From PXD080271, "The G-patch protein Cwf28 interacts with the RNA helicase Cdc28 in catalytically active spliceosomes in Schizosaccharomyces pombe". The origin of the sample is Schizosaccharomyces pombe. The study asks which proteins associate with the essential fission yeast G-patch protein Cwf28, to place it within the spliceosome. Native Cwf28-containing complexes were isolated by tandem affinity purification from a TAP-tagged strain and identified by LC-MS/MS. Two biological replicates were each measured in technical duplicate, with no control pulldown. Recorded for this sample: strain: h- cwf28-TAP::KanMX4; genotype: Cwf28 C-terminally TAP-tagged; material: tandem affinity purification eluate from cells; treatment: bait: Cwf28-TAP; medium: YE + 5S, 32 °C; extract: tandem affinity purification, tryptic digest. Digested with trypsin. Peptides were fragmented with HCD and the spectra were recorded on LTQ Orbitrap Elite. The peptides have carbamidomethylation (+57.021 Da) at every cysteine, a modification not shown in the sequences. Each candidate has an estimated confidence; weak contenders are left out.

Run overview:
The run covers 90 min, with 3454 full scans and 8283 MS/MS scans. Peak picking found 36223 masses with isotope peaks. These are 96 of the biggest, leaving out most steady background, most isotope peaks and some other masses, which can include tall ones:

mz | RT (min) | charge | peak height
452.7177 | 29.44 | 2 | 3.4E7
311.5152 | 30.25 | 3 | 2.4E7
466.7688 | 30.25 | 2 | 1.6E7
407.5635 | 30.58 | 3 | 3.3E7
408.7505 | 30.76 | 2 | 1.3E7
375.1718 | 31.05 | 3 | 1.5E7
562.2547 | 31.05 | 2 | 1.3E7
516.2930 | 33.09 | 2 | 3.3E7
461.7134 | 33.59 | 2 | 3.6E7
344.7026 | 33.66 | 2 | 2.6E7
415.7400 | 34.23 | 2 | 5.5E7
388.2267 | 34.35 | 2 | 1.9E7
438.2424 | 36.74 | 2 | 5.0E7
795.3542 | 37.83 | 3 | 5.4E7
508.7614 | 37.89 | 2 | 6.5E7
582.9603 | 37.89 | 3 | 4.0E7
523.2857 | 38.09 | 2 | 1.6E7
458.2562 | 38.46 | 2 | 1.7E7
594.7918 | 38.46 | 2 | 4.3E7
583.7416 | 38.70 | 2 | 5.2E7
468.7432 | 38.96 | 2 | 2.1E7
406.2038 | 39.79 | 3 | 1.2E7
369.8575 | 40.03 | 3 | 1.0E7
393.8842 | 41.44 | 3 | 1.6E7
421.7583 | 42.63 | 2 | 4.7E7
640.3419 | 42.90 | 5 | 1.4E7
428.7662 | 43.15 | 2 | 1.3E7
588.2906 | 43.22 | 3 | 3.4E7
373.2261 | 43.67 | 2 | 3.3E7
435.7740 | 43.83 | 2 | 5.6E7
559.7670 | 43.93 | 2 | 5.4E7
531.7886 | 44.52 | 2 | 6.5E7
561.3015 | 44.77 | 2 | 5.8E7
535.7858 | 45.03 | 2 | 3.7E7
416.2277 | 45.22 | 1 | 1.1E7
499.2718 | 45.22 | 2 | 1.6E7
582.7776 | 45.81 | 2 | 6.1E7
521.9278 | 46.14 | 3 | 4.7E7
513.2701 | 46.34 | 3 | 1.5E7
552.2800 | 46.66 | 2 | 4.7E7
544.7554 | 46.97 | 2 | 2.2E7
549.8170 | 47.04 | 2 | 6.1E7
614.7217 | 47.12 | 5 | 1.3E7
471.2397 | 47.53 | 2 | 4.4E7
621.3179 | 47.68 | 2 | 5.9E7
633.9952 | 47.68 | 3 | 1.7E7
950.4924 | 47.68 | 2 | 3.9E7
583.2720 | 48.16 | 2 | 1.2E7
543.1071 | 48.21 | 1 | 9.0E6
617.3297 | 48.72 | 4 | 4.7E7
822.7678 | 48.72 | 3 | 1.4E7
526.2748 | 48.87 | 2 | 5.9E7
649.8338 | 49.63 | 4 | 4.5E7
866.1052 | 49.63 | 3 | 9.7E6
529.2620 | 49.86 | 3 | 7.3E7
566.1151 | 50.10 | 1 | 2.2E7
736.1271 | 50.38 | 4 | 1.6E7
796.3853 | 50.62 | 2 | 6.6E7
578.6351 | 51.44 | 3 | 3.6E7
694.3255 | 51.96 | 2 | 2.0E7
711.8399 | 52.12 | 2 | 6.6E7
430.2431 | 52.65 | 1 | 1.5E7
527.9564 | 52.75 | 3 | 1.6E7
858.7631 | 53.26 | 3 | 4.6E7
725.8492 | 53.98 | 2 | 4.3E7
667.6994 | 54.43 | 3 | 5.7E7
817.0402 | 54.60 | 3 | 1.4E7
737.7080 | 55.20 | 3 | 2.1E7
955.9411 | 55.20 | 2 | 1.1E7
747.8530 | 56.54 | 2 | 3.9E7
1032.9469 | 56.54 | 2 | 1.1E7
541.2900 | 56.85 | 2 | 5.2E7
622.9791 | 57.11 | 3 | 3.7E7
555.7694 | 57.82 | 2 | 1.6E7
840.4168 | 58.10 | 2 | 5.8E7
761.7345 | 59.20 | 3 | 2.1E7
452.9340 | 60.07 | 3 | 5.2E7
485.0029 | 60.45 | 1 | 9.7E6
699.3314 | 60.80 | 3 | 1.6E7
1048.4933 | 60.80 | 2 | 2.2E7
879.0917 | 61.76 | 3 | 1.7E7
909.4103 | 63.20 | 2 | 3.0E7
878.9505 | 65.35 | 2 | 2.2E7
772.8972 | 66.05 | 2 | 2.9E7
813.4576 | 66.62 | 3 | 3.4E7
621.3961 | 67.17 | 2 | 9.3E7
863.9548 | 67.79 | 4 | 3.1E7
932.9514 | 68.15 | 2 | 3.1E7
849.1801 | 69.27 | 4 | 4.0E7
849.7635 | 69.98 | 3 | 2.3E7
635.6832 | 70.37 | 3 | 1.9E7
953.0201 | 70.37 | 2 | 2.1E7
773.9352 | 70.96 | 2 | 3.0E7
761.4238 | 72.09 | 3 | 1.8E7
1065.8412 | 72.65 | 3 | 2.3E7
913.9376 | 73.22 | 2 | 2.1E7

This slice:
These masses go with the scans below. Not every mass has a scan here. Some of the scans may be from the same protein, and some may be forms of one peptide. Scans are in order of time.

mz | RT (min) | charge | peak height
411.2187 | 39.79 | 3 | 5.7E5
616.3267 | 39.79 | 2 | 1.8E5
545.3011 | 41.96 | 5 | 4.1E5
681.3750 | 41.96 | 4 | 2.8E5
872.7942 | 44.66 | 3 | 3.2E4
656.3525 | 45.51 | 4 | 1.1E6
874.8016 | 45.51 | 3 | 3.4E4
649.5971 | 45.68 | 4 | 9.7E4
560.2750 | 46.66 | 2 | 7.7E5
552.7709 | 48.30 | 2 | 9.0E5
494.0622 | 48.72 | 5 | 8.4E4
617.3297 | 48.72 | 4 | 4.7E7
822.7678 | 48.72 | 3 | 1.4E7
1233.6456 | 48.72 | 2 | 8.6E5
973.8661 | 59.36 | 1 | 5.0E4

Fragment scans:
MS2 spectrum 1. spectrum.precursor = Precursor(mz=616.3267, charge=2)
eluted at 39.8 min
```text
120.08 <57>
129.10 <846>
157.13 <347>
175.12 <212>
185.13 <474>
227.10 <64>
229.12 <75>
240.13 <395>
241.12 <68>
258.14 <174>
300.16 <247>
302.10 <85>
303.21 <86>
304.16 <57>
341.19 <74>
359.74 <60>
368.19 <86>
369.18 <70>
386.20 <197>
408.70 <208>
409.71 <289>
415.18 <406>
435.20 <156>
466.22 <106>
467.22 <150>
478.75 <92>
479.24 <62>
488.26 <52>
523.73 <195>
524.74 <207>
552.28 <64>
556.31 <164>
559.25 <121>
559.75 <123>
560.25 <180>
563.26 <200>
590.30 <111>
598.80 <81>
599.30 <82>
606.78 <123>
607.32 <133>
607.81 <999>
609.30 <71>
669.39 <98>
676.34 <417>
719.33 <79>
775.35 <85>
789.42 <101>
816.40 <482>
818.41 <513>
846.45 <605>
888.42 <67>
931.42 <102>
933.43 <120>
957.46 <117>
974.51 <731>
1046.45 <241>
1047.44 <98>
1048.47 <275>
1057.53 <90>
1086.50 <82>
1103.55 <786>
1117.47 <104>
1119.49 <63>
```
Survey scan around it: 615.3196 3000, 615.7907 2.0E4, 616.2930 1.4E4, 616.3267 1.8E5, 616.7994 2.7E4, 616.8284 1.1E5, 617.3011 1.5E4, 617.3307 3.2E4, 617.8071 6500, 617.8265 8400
Matches: {"KEQGILQMER": "almost certain"}
From: Pre-mRNA-splicing factor ATP-dependent RNA helicase-like protein cdc28 (cdc28, Q10752)
Assignments:
y1	175.12
y2	304.16
y3	435.20
y4	563.26
y5	676.34
y6	789.42
y7	846.45
y8	974.51
y9	1103.55
y9++	552.28
b2	258.14
b3	386.20
b5	556.31
b6	669.39
b9	1057.53
y8-H2O++	478.75
y8-NH3++	479.24
b2-H2O	240.13
b2-NH3	241.12
b3-H2O	368.19
b3-NH3	369.18
prec-H2O++	607.32
prec-NH3++	607.81

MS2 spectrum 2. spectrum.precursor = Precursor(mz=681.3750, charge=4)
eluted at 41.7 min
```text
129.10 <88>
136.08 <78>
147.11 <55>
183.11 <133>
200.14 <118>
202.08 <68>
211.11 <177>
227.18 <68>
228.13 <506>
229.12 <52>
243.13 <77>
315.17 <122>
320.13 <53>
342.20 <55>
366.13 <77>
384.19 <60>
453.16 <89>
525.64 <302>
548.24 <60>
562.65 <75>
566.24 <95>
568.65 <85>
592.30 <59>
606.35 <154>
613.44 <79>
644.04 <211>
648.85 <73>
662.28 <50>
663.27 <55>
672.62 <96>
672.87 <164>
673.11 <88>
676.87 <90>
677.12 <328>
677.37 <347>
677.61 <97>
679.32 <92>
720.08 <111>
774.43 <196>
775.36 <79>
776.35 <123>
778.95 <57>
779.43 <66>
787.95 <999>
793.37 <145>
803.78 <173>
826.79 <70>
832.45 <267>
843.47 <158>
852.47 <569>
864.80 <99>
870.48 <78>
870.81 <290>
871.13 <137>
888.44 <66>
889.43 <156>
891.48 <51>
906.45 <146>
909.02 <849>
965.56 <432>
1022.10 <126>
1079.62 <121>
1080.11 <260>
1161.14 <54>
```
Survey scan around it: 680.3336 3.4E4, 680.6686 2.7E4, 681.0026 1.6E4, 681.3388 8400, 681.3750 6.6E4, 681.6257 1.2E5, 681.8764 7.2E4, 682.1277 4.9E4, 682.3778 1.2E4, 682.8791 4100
Matches: {"LNSSYDLLIEPQSHETPGKPLKKK": "almost certain"}
From: Pre-mRNA-splicing factor ATP-dependent RNA helicase-like protein cdc28 (cdc28, Q10752)
Assignments:
y1	147.11
y5	613.44
y14++	787.95
y14+++	525.64
y15++	852.47
y15+++	568.65
y16++	909.02
y16+++	606.35
y17++	965.56
y17+++	644.04
y18++	1022.10
y19++	1079.62
y19+++	720.08
y20++	1161.14
y20+++	774.43
y22+++	832.45
b2	228.13
b3	315.17
b7	793.37
b8	906.45
y1-H2O	129.10
y14-H2O++	778.95
y14-NH3++	779.43
y15-H2O++	843.47
b2-NH3	211.11
b4-H2O	384.19
b5-NH3	548.24
b6-H2O	662.28
b6-NH3	663.27
b7-H2O	775.36
b7-NH3	776.35
b8-H2O	888.44
b8-NH3	889.43
a2	200.14
prec-H2O++++	676.87
prec-NH3++++	677.12
int NS	202.08
int LL	227.18
int DL	229.12
int IE	243.13
int DLL	342.20
int SYD	366.13
int SSYD	453.16
immonium Y	136.08
prec-NH3++++ isotope	677.37
y19++ isotope	1080.11

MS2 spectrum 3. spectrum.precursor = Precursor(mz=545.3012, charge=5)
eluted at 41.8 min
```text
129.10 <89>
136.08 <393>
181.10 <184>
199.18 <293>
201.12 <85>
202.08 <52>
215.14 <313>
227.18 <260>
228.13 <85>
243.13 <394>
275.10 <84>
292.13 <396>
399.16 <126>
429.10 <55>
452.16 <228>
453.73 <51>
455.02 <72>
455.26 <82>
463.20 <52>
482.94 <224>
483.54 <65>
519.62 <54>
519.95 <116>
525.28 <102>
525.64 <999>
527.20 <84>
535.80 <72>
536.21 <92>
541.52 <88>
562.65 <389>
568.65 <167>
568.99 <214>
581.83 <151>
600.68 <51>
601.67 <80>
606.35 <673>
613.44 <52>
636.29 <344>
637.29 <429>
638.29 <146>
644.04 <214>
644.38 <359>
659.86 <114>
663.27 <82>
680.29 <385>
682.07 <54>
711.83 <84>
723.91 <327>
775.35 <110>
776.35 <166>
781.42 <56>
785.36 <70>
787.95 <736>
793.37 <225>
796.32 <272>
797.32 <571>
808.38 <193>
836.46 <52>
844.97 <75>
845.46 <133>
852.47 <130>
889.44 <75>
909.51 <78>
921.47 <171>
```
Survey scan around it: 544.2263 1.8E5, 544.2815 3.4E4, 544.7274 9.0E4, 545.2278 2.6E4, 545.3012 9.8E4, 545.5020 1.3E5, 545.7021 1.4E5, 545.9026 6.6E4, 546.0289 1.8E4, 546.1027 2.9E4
Same neutral mass as scan 2, at another charge and at about the same time. Shared peaks include that scan's b7, y5, y14++, y14+++, y15++, y15+++, y16+++ and y17+++.
Matches: {"LNSSYDLLIEPQSHETPGKPLKKK": "highly likely"}
From: Pre-mRNA-splicing factor ATP-dependent RNA helicase-like protein cdc28 (cdc28, Q10752)
Assignments:
y5	613.44
y14++	787.95
y14+++	525.64
y15++	852.47
y15+++	568.65
y16+++	606.35
y17+++	644.04
b2	228.13
b6	680.29
b7	793.37
y1-H2O	129.10
b6-NH3	663.27
b7-H2O	775.35
b7-NH3	776.35
b8-NH3	889.44
immonium Y	136.08
y15+++ isotope	568.99
y17+++ isotope	644.38

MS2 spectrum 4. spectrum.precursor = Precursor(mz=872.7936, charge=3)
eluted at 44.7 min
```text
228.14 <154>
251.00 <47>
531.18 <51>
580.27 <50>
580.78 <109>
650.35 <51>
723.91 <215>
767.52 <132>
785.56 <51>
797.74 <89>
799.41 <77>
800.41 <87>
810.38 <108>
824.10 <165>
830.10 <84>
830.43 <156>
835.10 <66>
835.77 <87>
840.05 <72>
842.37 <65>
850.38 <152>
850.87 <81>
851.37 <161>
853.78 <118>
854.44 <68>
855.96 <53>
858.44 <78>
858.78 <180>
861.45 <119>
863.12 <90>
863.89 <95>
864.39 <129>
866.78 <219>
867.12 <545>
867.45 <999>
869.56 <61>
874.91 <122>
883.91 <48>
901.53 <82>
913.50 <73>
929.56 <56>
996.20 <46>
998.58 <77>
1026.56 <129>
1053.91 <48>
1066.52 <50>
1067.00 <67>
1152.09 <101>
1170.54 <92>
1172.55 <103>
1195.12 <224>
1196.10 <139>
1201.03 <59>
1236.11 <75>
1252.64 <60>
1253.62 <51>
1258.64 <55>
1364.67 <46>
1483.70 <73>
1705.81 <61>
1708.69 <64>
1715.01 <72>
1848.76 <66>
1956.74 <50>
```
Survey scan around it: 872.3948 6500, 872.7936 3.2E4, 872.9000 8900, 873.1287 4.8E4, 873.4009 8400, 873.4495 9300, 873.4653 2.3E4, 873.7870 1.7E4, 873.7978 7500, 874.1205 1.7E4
Matches: {"LNSSYDLLIEPQSHETPGKPLKK with a sodium ion in place of a proton (+21.982 Da); the site is not settled": "about even"}
From: Pre-mRNA-splicing factor ATP-dependent RNA helicase-like protein cdc28 (cdc28, Q10752), if the peptide is right
Assignments:
y7	767.52
y13++	723.91
y14++	799.41
y15++	855.96
y18++	1026.56
y21++	1195.12
y22+++	835.10
b2	228.14
b10	1170.54
b14++	810.38
b15++	874.91
b19++	1066.52
prec-H2O+++	866.78
prec-NH3+++	867.12
prec-NH3+++ isotope	867.45

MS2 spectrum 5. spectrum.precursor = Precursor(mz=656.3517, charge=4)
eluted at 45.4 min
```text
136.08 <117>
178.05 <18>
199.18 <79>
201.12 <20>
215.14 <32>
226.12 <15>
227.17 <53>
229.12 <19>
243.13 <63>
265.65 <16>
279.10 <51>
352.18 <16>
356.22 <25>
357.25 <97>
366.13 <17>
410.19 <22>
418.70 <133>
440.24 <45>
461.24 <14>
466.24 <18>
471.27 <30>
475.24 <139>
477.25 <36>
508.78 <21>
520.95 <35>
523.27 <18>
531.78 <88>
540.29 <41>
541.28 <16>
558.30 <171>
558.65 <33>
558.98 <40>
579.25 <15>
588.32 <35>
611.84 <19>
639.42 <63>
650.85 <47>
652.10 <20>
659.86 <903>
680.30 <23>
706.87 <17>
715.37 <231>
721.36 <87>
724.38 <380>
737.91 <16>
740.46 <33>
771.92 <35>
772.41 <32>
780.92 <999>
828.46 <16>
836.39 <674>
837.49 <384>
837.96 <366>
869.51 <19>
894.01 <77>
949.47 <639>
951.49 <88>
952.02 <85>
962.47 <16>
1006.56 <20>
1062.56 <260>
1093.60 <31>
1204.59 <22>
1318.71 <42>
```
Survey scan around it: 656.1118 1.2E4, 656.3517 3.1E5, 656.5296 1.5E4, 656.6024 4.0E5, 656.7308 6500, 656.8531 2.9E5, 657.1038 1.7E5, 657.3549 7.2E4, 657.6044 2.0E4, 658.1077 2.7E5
Matches: {"RLNSSYDLLIEPQSHETPGKPLK": "almost certain"}
From: Pre-mRNA-splicing factor ATP-dependent RNA helicase-like protein cdc28 (cdc28, Q10752)
Assignments:
y3	357.25
y6	639.42
y7	740.46
y8	869.51
y9	1006.56
y10	1093.60
y12	1318.71
y12++	659.86
y12+++	440.24
y13++	724.38
y14++	780.92
y14+++	520.95
y15+++	558.65
y16++	894.01
b4	471.27
b5	558.30
b6	721.36
b7	836.39
b7++	418.70
b8	949.47
b8++	475.24
b9	1062.56
b9++	531.78
b10++	588.32
y12-H2O++	650.85
y13-H2O++	715.37
y14-H2O++	771.92
y14-NH3++	772.41
y15-H2O++	828.46
b5-H2O	540.29
b6-H2O++	352.18
b7-NH3++	410.19
b8-H2O++	466.24
b9-NH3++	523.27
prec-NH3++++	652.10
int LL-CO	199.18
int DL-CO	201.12
int IE-CO	215.14
int PQ	226.12
int LL	227.17
int DL	229.12
int IE	243.13
int YD	279.10
int LIE	356.22
int SYD	366.13
int PQSHE	579.25
int PQSHET	680.30
immonium Y	136.08
y15+++ isotope	558.98

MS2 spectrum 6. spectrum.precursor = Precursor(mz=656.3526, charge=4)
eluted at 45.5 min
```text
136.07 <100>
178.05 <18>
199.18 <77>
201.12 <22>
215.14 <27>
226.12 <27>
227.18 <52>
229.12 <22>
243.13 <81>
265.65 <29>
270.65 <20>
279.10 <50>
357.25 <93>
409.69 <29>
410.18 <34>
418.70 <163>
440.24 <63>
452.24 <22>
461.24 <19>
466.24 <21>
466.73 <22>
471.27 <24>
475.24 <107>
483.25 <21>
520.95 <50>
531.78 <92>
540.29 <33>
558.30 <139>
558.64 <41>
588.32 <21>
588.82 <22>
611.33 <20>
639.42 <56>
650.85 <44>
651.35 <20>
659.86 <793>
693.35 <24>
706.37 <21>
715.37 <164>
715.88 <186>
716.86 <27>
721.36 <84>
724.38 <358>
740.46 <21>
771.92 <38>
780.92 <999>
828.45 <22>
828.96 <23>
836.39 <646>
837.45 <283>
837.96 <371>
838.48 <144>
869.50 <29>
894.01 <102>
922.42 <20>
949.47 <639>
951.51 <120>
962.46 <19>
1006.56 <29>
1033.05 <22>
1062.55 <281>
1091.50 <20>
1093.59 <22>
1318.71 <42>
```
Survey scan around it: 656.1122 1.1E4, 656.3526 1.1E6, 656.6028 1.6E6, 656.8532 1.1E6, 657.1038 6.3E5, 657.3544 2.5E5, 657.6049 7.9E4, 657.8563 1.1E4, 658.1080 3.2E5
The same precursor as scan 5 and at about the same time. The peaks in common include that scan's y12, y12++, y12+++, y13++, y14++, y14+++, y15+++ and y16++.
Matches: {"RLNSSYDLLIEPQSHETPGKPLK": "almost certain"}
From: Pre-mRNA-splicing factor ATP-dependent RNA helicase-like protein cdc28 (cdc28, Q10752)
Assignments:
y3	357.25
y6	639.42
y7	740.46
y8	869.50
y9	1006.56
y10	1093.59
y11++	611.33
y12	1318.71
y12++	659.86
y12+++	440.24
y13++	724.38
y13+++	483.25
y14++	780.92
y14+++	520.95
y15++	837.45
y15+++	558.64
y16++	894.01
y17++	951.51
y18++	1033.05
b4	471.27
b5	558.30
b6	721.36
b7	836.39
b7++	418.70
b8	949.47
b8++	475.24
b9	1062.55
b9++	531.78
b10++	588.32
y12-H2O++	650.85
y12-NH3++	651.35
y13-H2O++	715.37
y14-H2O++	771.92
y15-H2O++	828.45
b5-H2O	540.29
b5-H2O++	270.65
b7-H2O++	409.69
b7-NH3++	410.18
b8-H2O++	466.24
b8-NH3++	466.73
int LL-CO	199.18
int DL-CO	201.12
int IE-CO	215.14
int PQ	226.12
int LL	227.18
int DL	229.12
int IE	243.13
int YD	279.10
immonium Y	136.07
b10++ isotope	588.82
y13-H2O++ isotope	715.88
y15++ isotope	837.96

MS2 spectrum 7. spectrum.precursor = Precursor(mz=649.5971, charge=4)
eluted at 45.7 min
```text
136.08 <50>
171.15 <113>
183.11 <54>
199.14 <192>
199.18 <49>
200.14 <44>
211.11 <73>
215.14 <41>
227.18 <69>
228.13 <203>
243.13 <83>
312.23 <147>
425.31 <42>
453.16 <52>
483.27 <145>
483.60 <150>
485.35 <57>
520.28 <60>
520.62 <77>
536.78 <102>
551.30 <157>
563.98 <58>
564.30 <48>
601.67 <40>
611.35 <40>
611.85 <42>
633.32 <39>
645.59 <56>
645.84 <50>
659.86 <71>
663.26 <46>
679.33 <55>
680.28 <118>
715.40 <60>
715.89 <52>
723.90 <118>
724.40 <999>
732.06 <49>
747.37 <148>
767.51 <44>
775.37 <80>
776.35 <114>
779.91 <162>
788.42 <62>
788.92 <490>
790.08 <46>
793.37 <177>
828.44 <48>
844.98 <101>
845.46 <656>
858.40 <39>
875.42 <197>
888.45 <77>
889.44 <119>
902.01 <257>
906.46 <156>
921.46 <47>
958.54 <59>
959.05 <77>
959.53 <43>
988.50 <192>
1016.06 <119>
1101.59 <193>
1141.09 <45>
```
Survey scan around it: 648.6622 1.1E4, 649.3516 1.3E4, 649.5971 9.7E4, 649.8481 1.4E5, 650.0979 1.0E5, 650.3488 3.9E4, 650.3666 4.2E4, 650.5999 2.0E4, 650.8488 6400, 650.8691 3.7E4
Against scan 3, this peptide measures about 127.11 Da lighter. Shared peaks include that scan's b2, b6 and b7. Shifted by that mass, divided by the ion's charge: scan 3's y14++ to 724.40 (y13++ here), y14+++ to 483.27 (y13+++ here), y15++ to 788.92 (y14++ here), y16+++ to 563.98 (y15+++ here), y17+++ to 601.67 (y16+++ here).
Matches: {"LNSSYDLLIEPQ[Deamidated]SHETPGKPLKK": "highly likely"}
From: Pre-mRNA-splicing factor ATP-dependent RNA helicase-like protein cdc28 (cdc28, Q10752)
Assignments:
y4	485.35
y7	767.51
y11++	611.35
y13++	724.40
y13+++	483.27
y14++	788.92
y15++	845.46
y15+++	563.98
y16++	902.01
y16+++	601.67
y17++	958.54
y18++	1016.06
y19+++	732.06
y21+++	790.08
b2	228.13
b6	680.28
b7	793.37
b8	906.46
y13-H2O++	715.40
y13-NH3++	715.89
y14-H2O++	779.91
b2-NH3	211.11
b6-NH3	663.26
b7-H2O	775.37
b7-NH3	776.35
b8-H2O	888.45
b8-NH3	889.44
a2	200.14
int LL-CO	199.18
int IE-CO	215.14
int LL	227.18
int IE	243.13
int SSYD	453.16
immonium Y	136.08
y13+++ isotope	483.60
y11++ isotope	611.85
y17++ isotope	959.05

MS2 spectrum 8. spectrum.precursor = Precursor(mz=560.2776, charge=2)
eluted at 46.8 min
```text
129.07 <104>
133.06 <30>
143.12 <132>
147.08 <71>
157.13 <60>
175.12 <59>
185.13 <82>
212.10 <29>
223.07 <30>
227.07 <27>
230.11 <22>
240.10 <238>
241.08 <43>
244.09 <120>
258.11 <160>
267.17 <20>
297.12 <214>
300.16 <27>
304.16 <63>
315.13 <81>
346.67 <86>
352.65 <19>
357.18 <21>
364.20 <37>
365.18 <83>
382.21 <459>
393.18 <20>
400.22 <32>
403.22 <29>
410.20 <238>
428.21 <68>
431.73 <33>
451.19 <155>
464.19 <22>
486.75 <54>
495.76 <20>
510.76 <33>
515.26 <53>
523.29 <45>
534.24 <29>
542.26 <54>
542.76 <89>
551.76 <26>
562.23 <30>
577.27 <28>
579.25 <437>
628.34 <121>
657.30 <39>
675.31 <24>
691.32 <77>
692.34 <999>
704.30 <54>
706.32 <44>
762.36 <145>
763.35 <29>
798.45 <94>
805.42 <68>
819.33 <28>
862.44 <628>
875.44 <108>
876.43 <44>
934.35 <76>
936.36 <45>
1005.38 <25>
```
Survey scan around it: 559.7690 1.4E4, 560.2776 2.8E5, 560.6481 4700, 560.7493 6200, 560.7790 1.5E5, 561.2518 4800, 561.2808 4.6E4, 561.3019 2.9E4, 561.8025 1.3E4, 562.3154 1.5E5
Matches: {"EQGILQM[Oxidation]ER": "almost certain"}
From: Pre-mRNA-splicing factor ATP-dependent RNA helicase-like protein cdc28 (cdc28, Q10752)
Assignments:
y1	175.12
y2	304.16
y3	451.19
y4	579.25
y5	692.34
y5++	346.67
y6	805.42
y6++	403.22
y7	862.44
y7++	431.73
y8++	495.76
b2	258.11
b3	315.13
b4	428.21
y4-CH4SO	515.26
y4-NH3	562.23
y5-CH4SO	628.34
y5-NH3	675.31
y7-CH4SO	798.45
y8-H2O++	486.75
b2-H2O	240.10
b2-NH3	241.08
b3-H2O	297.12
b4-H2O	410.20
b5-H2O	523.29
a2	230.11
a4	400.22
prec-NH3++	551.76

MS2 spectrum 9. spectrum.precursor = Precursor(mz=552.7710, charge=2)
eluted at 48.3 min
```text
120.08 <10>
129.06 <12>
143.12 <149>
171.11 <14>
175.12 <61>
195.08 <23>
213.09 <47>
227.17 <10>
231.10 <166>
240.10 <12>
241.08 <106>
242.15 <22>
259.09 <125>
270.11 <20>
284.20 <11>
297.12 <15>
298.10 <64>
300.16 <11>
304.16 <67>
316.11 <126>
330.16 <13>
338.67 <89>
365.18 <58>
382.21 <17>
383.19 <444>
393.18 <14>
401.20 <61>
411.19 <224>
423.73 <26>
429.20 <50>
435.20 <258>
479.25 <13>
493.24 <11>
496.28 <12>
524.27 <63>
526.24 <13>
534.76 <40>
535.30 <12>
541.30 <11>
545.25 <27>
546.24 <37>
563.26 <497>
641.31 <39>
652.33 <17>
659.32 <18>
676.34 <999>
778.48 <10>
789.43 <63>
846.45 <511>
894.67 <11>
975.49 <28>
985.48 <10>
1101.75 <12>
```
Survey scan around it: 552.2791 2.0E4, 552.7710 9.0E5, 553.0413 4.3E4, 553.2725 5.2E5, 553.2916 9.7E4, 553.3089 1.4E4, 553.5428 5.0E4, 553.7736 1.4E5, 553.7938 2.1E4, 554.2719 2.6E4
Compared with scan 1, this peptide measures about 127.11 Da lighter. Shared peaks include scan 1's y1, y2, y3, y4, y5, y6 and y7. Moved by the same mass: scan 1's b3 to 259.09 (b2 here), b5 to 429.20 (b4 here).
Matches: {"EQ[Deamidated]GILQMER": "almost certain"}
From: Pre-mRNA-splicing factor ATP-dependent RNA helicase-like protein cdc28 (cdc28, Q10752)
Assignments:
y1	175.12
y2	304.16
y3	435.20
y4	563.26
y5	676.34
y5++	338.67
y6	789.43
y7	846.45
y7++	423.73
y8	975.49
b2	259.09
b3	316.11
b4	429.20
y4-H2O	545.25
y4-NH3	546.24
y5-NH3	659.32
y5-NH3++	330.16
b2-H2O	241.08
b3-H2O	298.10
b4-H2O	411.19
b5-H2O	524.27
b6-H2O	652.33
a2	231.10
a4	401.20
int GI-CO	143.12
int GI	171.11
int IL	227.17
int LQ	242.15
int GIL	284.20
int Q[Deamidated]GI	300.16

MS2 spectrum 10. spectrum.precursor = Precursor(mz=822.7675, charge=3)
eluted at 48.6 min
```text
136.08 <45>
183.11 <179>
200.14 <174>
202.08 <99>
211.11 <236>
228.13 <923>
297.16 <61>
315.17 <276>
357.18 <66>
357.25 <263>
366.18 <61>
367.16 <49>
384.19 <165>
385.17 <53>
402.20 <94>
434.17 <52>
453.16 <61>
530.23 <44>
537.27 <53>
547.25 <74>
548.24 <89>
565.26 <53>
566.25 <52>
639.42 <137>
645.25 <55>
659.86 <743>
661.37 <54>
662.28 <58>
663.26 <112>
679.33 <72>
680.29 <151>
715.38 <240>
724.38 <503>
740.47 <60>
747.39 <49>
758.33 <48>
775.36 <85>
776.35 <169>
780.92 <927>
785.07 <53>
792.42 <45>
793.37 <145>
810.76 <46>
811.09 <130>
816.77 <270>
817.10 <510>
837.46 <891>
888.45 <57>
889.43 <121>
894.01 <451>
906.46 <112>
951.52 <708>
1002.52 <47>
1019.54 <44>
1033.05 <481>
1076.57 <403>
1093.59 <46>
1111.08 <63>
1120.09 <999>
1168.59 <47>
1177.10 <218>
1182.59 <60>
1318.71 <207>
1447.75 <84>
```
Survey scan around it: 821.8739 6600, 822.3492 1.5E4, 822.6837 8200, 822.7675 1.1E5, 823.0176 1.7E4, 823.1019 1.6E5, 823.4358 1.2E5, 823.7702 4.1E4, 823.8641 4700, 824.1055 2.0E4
Against scan 5, this peptide measures about 156.10 Da lighter. Recurring here: scan 5's y6, y7, y10, y12, y12++, y13++, y14++ and y16++. Shifted by that mass: that scan's b4 to 315.17 (b3 here), b5 to 402.20 (b4 here), b6 to 565.26 (b5 here), b7 to 680.29 (b6 here), b8 to 793.37 (b7 here).
Matches: {"LNSSYDLLIEPQSHETPGKPLK": "almost certain"}
From: Pre-mRNA-splicing factor ATP-dependent RNA helicase-like protein cdc28 (cdc28, Q10752)
Assignments:
y3	357.25
y6	639.42
y7	740.47
y10	1093.59
y12	1318.71
y12++	659.86
y13	1447.75
y13++	724.38
y14++	780.92
y15++	837.46
y16++	894.01
y17++	951.52
y18++	1033.05
y19++	1076.57
y20++	1120.09
y21++	1177.10
y21+++	785.07
b2	228.13
b3	315.17
b4	402.20
b5	565.26
b6	680.29
b7	793.37
b8	906.46
b9	1019.54
y13-H2O++	715.38
y20-H2O++	1111.08
y21-NH3++	1168.59
b2-NH3	211.11
b3-H2O	297.16
b4-H2O	384.19
b4-NH3	385.17
b5-H2O	547.25
b5-NH3	548.24
b6-H2O	662.28
b6-NH3	663.26
b7-H2O	775.36
b7-NH3	776.35
b8-H2O	888.45
b8-NH3	889.43
b9-NH3	1002.52
a2	200.14
a5	537.27
prec-H2O+++	816.77
prec-NH3+++	817.10
int NS	202.08
int SSYD	453.16
immonium Y	136.08

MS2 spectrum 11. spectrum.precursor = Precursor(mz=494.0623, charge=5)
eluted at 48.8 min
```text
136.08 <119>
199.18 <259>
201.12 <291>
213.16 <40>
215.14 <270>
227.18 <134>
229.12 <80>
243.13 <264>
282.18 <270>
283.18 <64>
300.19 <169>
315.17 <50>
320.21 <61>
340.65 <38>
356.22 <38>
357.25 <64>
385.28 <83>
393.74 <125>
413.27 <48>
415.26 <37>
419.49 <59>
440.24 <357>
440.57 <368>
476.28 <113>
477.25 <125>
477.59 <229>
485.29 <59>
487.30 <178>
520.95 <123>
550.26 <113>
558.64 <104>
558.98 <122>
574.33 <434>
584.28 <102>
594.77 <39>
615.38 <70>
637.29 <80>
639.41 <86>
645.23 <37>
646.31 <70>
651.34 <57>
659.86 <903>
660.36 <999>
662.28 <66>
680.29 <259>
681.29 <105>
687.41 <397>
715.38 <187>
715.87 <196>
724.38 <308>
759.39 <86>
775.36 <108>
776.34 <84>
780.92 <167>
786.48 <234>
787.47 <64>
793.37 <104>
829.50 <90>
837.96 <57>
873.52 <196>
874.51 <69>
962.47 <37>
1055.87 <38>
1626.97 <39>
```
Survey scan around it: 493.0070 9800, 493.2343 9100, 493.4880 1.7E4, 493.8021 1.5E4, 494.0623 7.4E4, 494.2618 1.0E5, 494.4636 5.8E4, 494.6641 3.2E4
The same neutral mass as scan 10, at another charge and at about the same time. Shared peaks include scan 10's b3, b6, b7, y3, y6, y12++, y13++ and y14++.
Matches: {"LNSSYDLLIEPQSHETPGKPLK": "highly likely"}
From: Pre-mRNA-splicing factor ATP-dependent RNA helicase-like protein cdc28 (cdc28, Q10752)
Assignments:
y3	357.25
y6	639.41
y6++	320.21
y12++	659.86
y12+++	440.24
y13++	724.38
y14++	780.92
y14+++	520.95
y15+++	558.64
b3	315.17
b6	680.29
b7	793.37
y12-NH3++	651.34
y13-H2O++	715.38
y13-NH3++	715.87
b6-H2O	662.28
b7-H2O	775.36
b7-NH3	776.34
int LIE	356.22
immonium Y	136.08
y12+++ isotope	440.57
y15+++ isotope	558.98
y12++ isotope	660.36
Probably mixed in: ISVISGVGVR [z=2] - b2 201.12, b3 300.19, b4 413.27, y6 574.33, y7 687.41, y8 786.48

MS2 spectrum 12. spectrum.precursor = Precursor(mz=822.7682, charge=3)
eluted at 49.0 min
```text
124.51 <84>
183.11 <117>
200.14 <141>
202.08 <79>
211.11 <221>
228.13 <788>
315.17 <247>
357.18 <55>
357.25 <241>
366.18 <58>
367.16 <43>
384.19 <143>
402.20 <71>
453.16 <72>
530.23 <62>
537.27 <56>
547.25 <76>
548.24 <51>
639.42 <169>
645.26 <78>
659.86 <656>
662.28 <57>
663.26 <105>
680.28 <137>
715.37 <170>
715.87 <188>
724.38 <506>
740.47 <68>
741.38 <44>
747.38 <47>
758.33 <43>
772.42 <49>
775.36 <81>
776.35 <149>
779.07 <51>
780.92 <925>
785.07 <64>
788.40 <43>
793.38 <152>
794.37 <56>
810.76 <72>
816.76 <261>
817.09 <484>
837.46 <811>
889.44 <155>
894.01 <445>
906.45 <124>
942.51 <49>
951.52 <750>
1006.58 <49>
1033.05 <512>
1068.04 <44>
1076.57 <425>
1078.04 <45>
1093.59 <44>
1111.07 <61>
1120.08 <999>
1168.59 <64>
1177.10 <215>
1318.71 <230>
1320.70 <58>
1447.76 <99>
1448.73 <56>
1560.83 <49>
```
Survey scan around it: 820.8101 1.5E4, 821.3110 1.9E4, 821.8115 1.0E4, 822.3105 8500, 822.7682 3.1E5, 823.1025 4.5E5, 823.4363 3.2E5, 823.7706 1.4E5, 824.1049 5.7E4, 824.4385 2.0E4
The same precursor as scan 10 and at about the same time. The peaks in common include scan 10's y15++, y16++, y17++, y18++, y19++, y20++, y21++ and y21+++.
Matches: {"LNSSYDLLIEPQSHETPGKPLK": "almost certain"}
From: Pre-mRNA-splicing factor ATP-dependent RNA helicase-like protein cdc28 (cdc28, Q10752)
Assignments:
y3	357.25
y6	639.42
y7	740.47
y10	1093.59
y12	1318.71
y12++	659.86
y13	1447.76
y13++	724.38
y14	1560.83
y14++	780.92
y15++	837.46
y16++	894.01
y17++	951.52
y18++	1033.05
y19++	1076.57
y20++	1120.08
y21++	1177.10
y21+++	785.07
b2	228.13
b3	315.17
b4	402.20
b6	680.28
b7	793.38
b8	906.45
y13-H2O++	715.37
y13-NH3++	715.87
y17-H2O++	942.51
y20-H2O++	1111.07
y21-NH3++	1168.59
b2-NH3	211.11
b4-H2O	384.19
b5-H2O	547.25
b5-NH3	548.24
b6-H2O	662.28
b6-NH3	663.26
b7-H2O	775.36
b7-NH3	776.35
a2	200.14
prec-H2O+++	816.76
prec-NH3+++	817.09
int NS	202.08
int SSYD	453.16

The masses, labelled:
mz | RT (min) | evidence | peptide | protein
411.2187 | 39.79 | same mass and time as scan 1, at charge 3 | KEQGILQMER | cdc28
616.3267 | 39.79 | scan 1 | KEQGILQMER | cdc28
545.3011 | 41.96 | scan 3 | LNSSYDLLIEPQSHETPGKPLKKK | cdc28
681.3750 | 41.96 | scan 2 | LNSSYDLLIEPQSHETPGKPLKKK | cdc28
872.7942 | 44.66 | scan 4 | LNSSYDLLIEPQSHETPGKPLKK and a sodium ion in place of a proton (+21.982 Da), position not fixed by the fragments (only a guess) | cdc28, if the peptide is right
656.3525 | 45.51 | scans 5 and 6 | RLNSSYDLLIEPQSHETPGKPLK | cdc28
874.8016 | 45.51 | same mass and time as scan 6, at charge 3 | RLNSSYDLLIEPQSHETPGKPLK | cdc28
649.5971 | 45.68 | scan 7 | LNSSYDLLIEPQ[Deamidated]SHETPGKPLKK | cdc28
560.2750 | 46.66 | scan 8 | EQGILQM[Oxidation]ER | cdc28
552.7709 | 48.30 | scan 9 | EQ[Deamidated]GILQMER | cdc28
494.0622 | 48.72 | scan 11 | LNSSYDLLIEPQSHETPGKPLK | cdc28
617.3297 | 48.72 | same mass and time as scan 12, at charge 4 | LNSSYDLLIEPQSHETPGKPLK | cdc28
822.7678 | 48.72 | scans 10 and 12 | LNSSYDLLIEPQSHETPGKPLK | cdc28
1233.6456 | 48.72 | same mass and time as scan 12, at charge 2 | LNSSYDLLIEPQSHETPGKPLK | cdc28
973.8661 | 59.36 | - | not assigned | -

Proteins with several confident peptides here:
- Scans 1, 2, 3, 5, 6, 7, 8, 9, 10, 11 and 12: 6 peptides of Pre-mRNA-splicing factor ATP-dependent RNA helicase-like protein cdc28 (cdc28, Q10752). These scans cover residues 83-116 of its 1055 residues. Scan 4 may belong here too.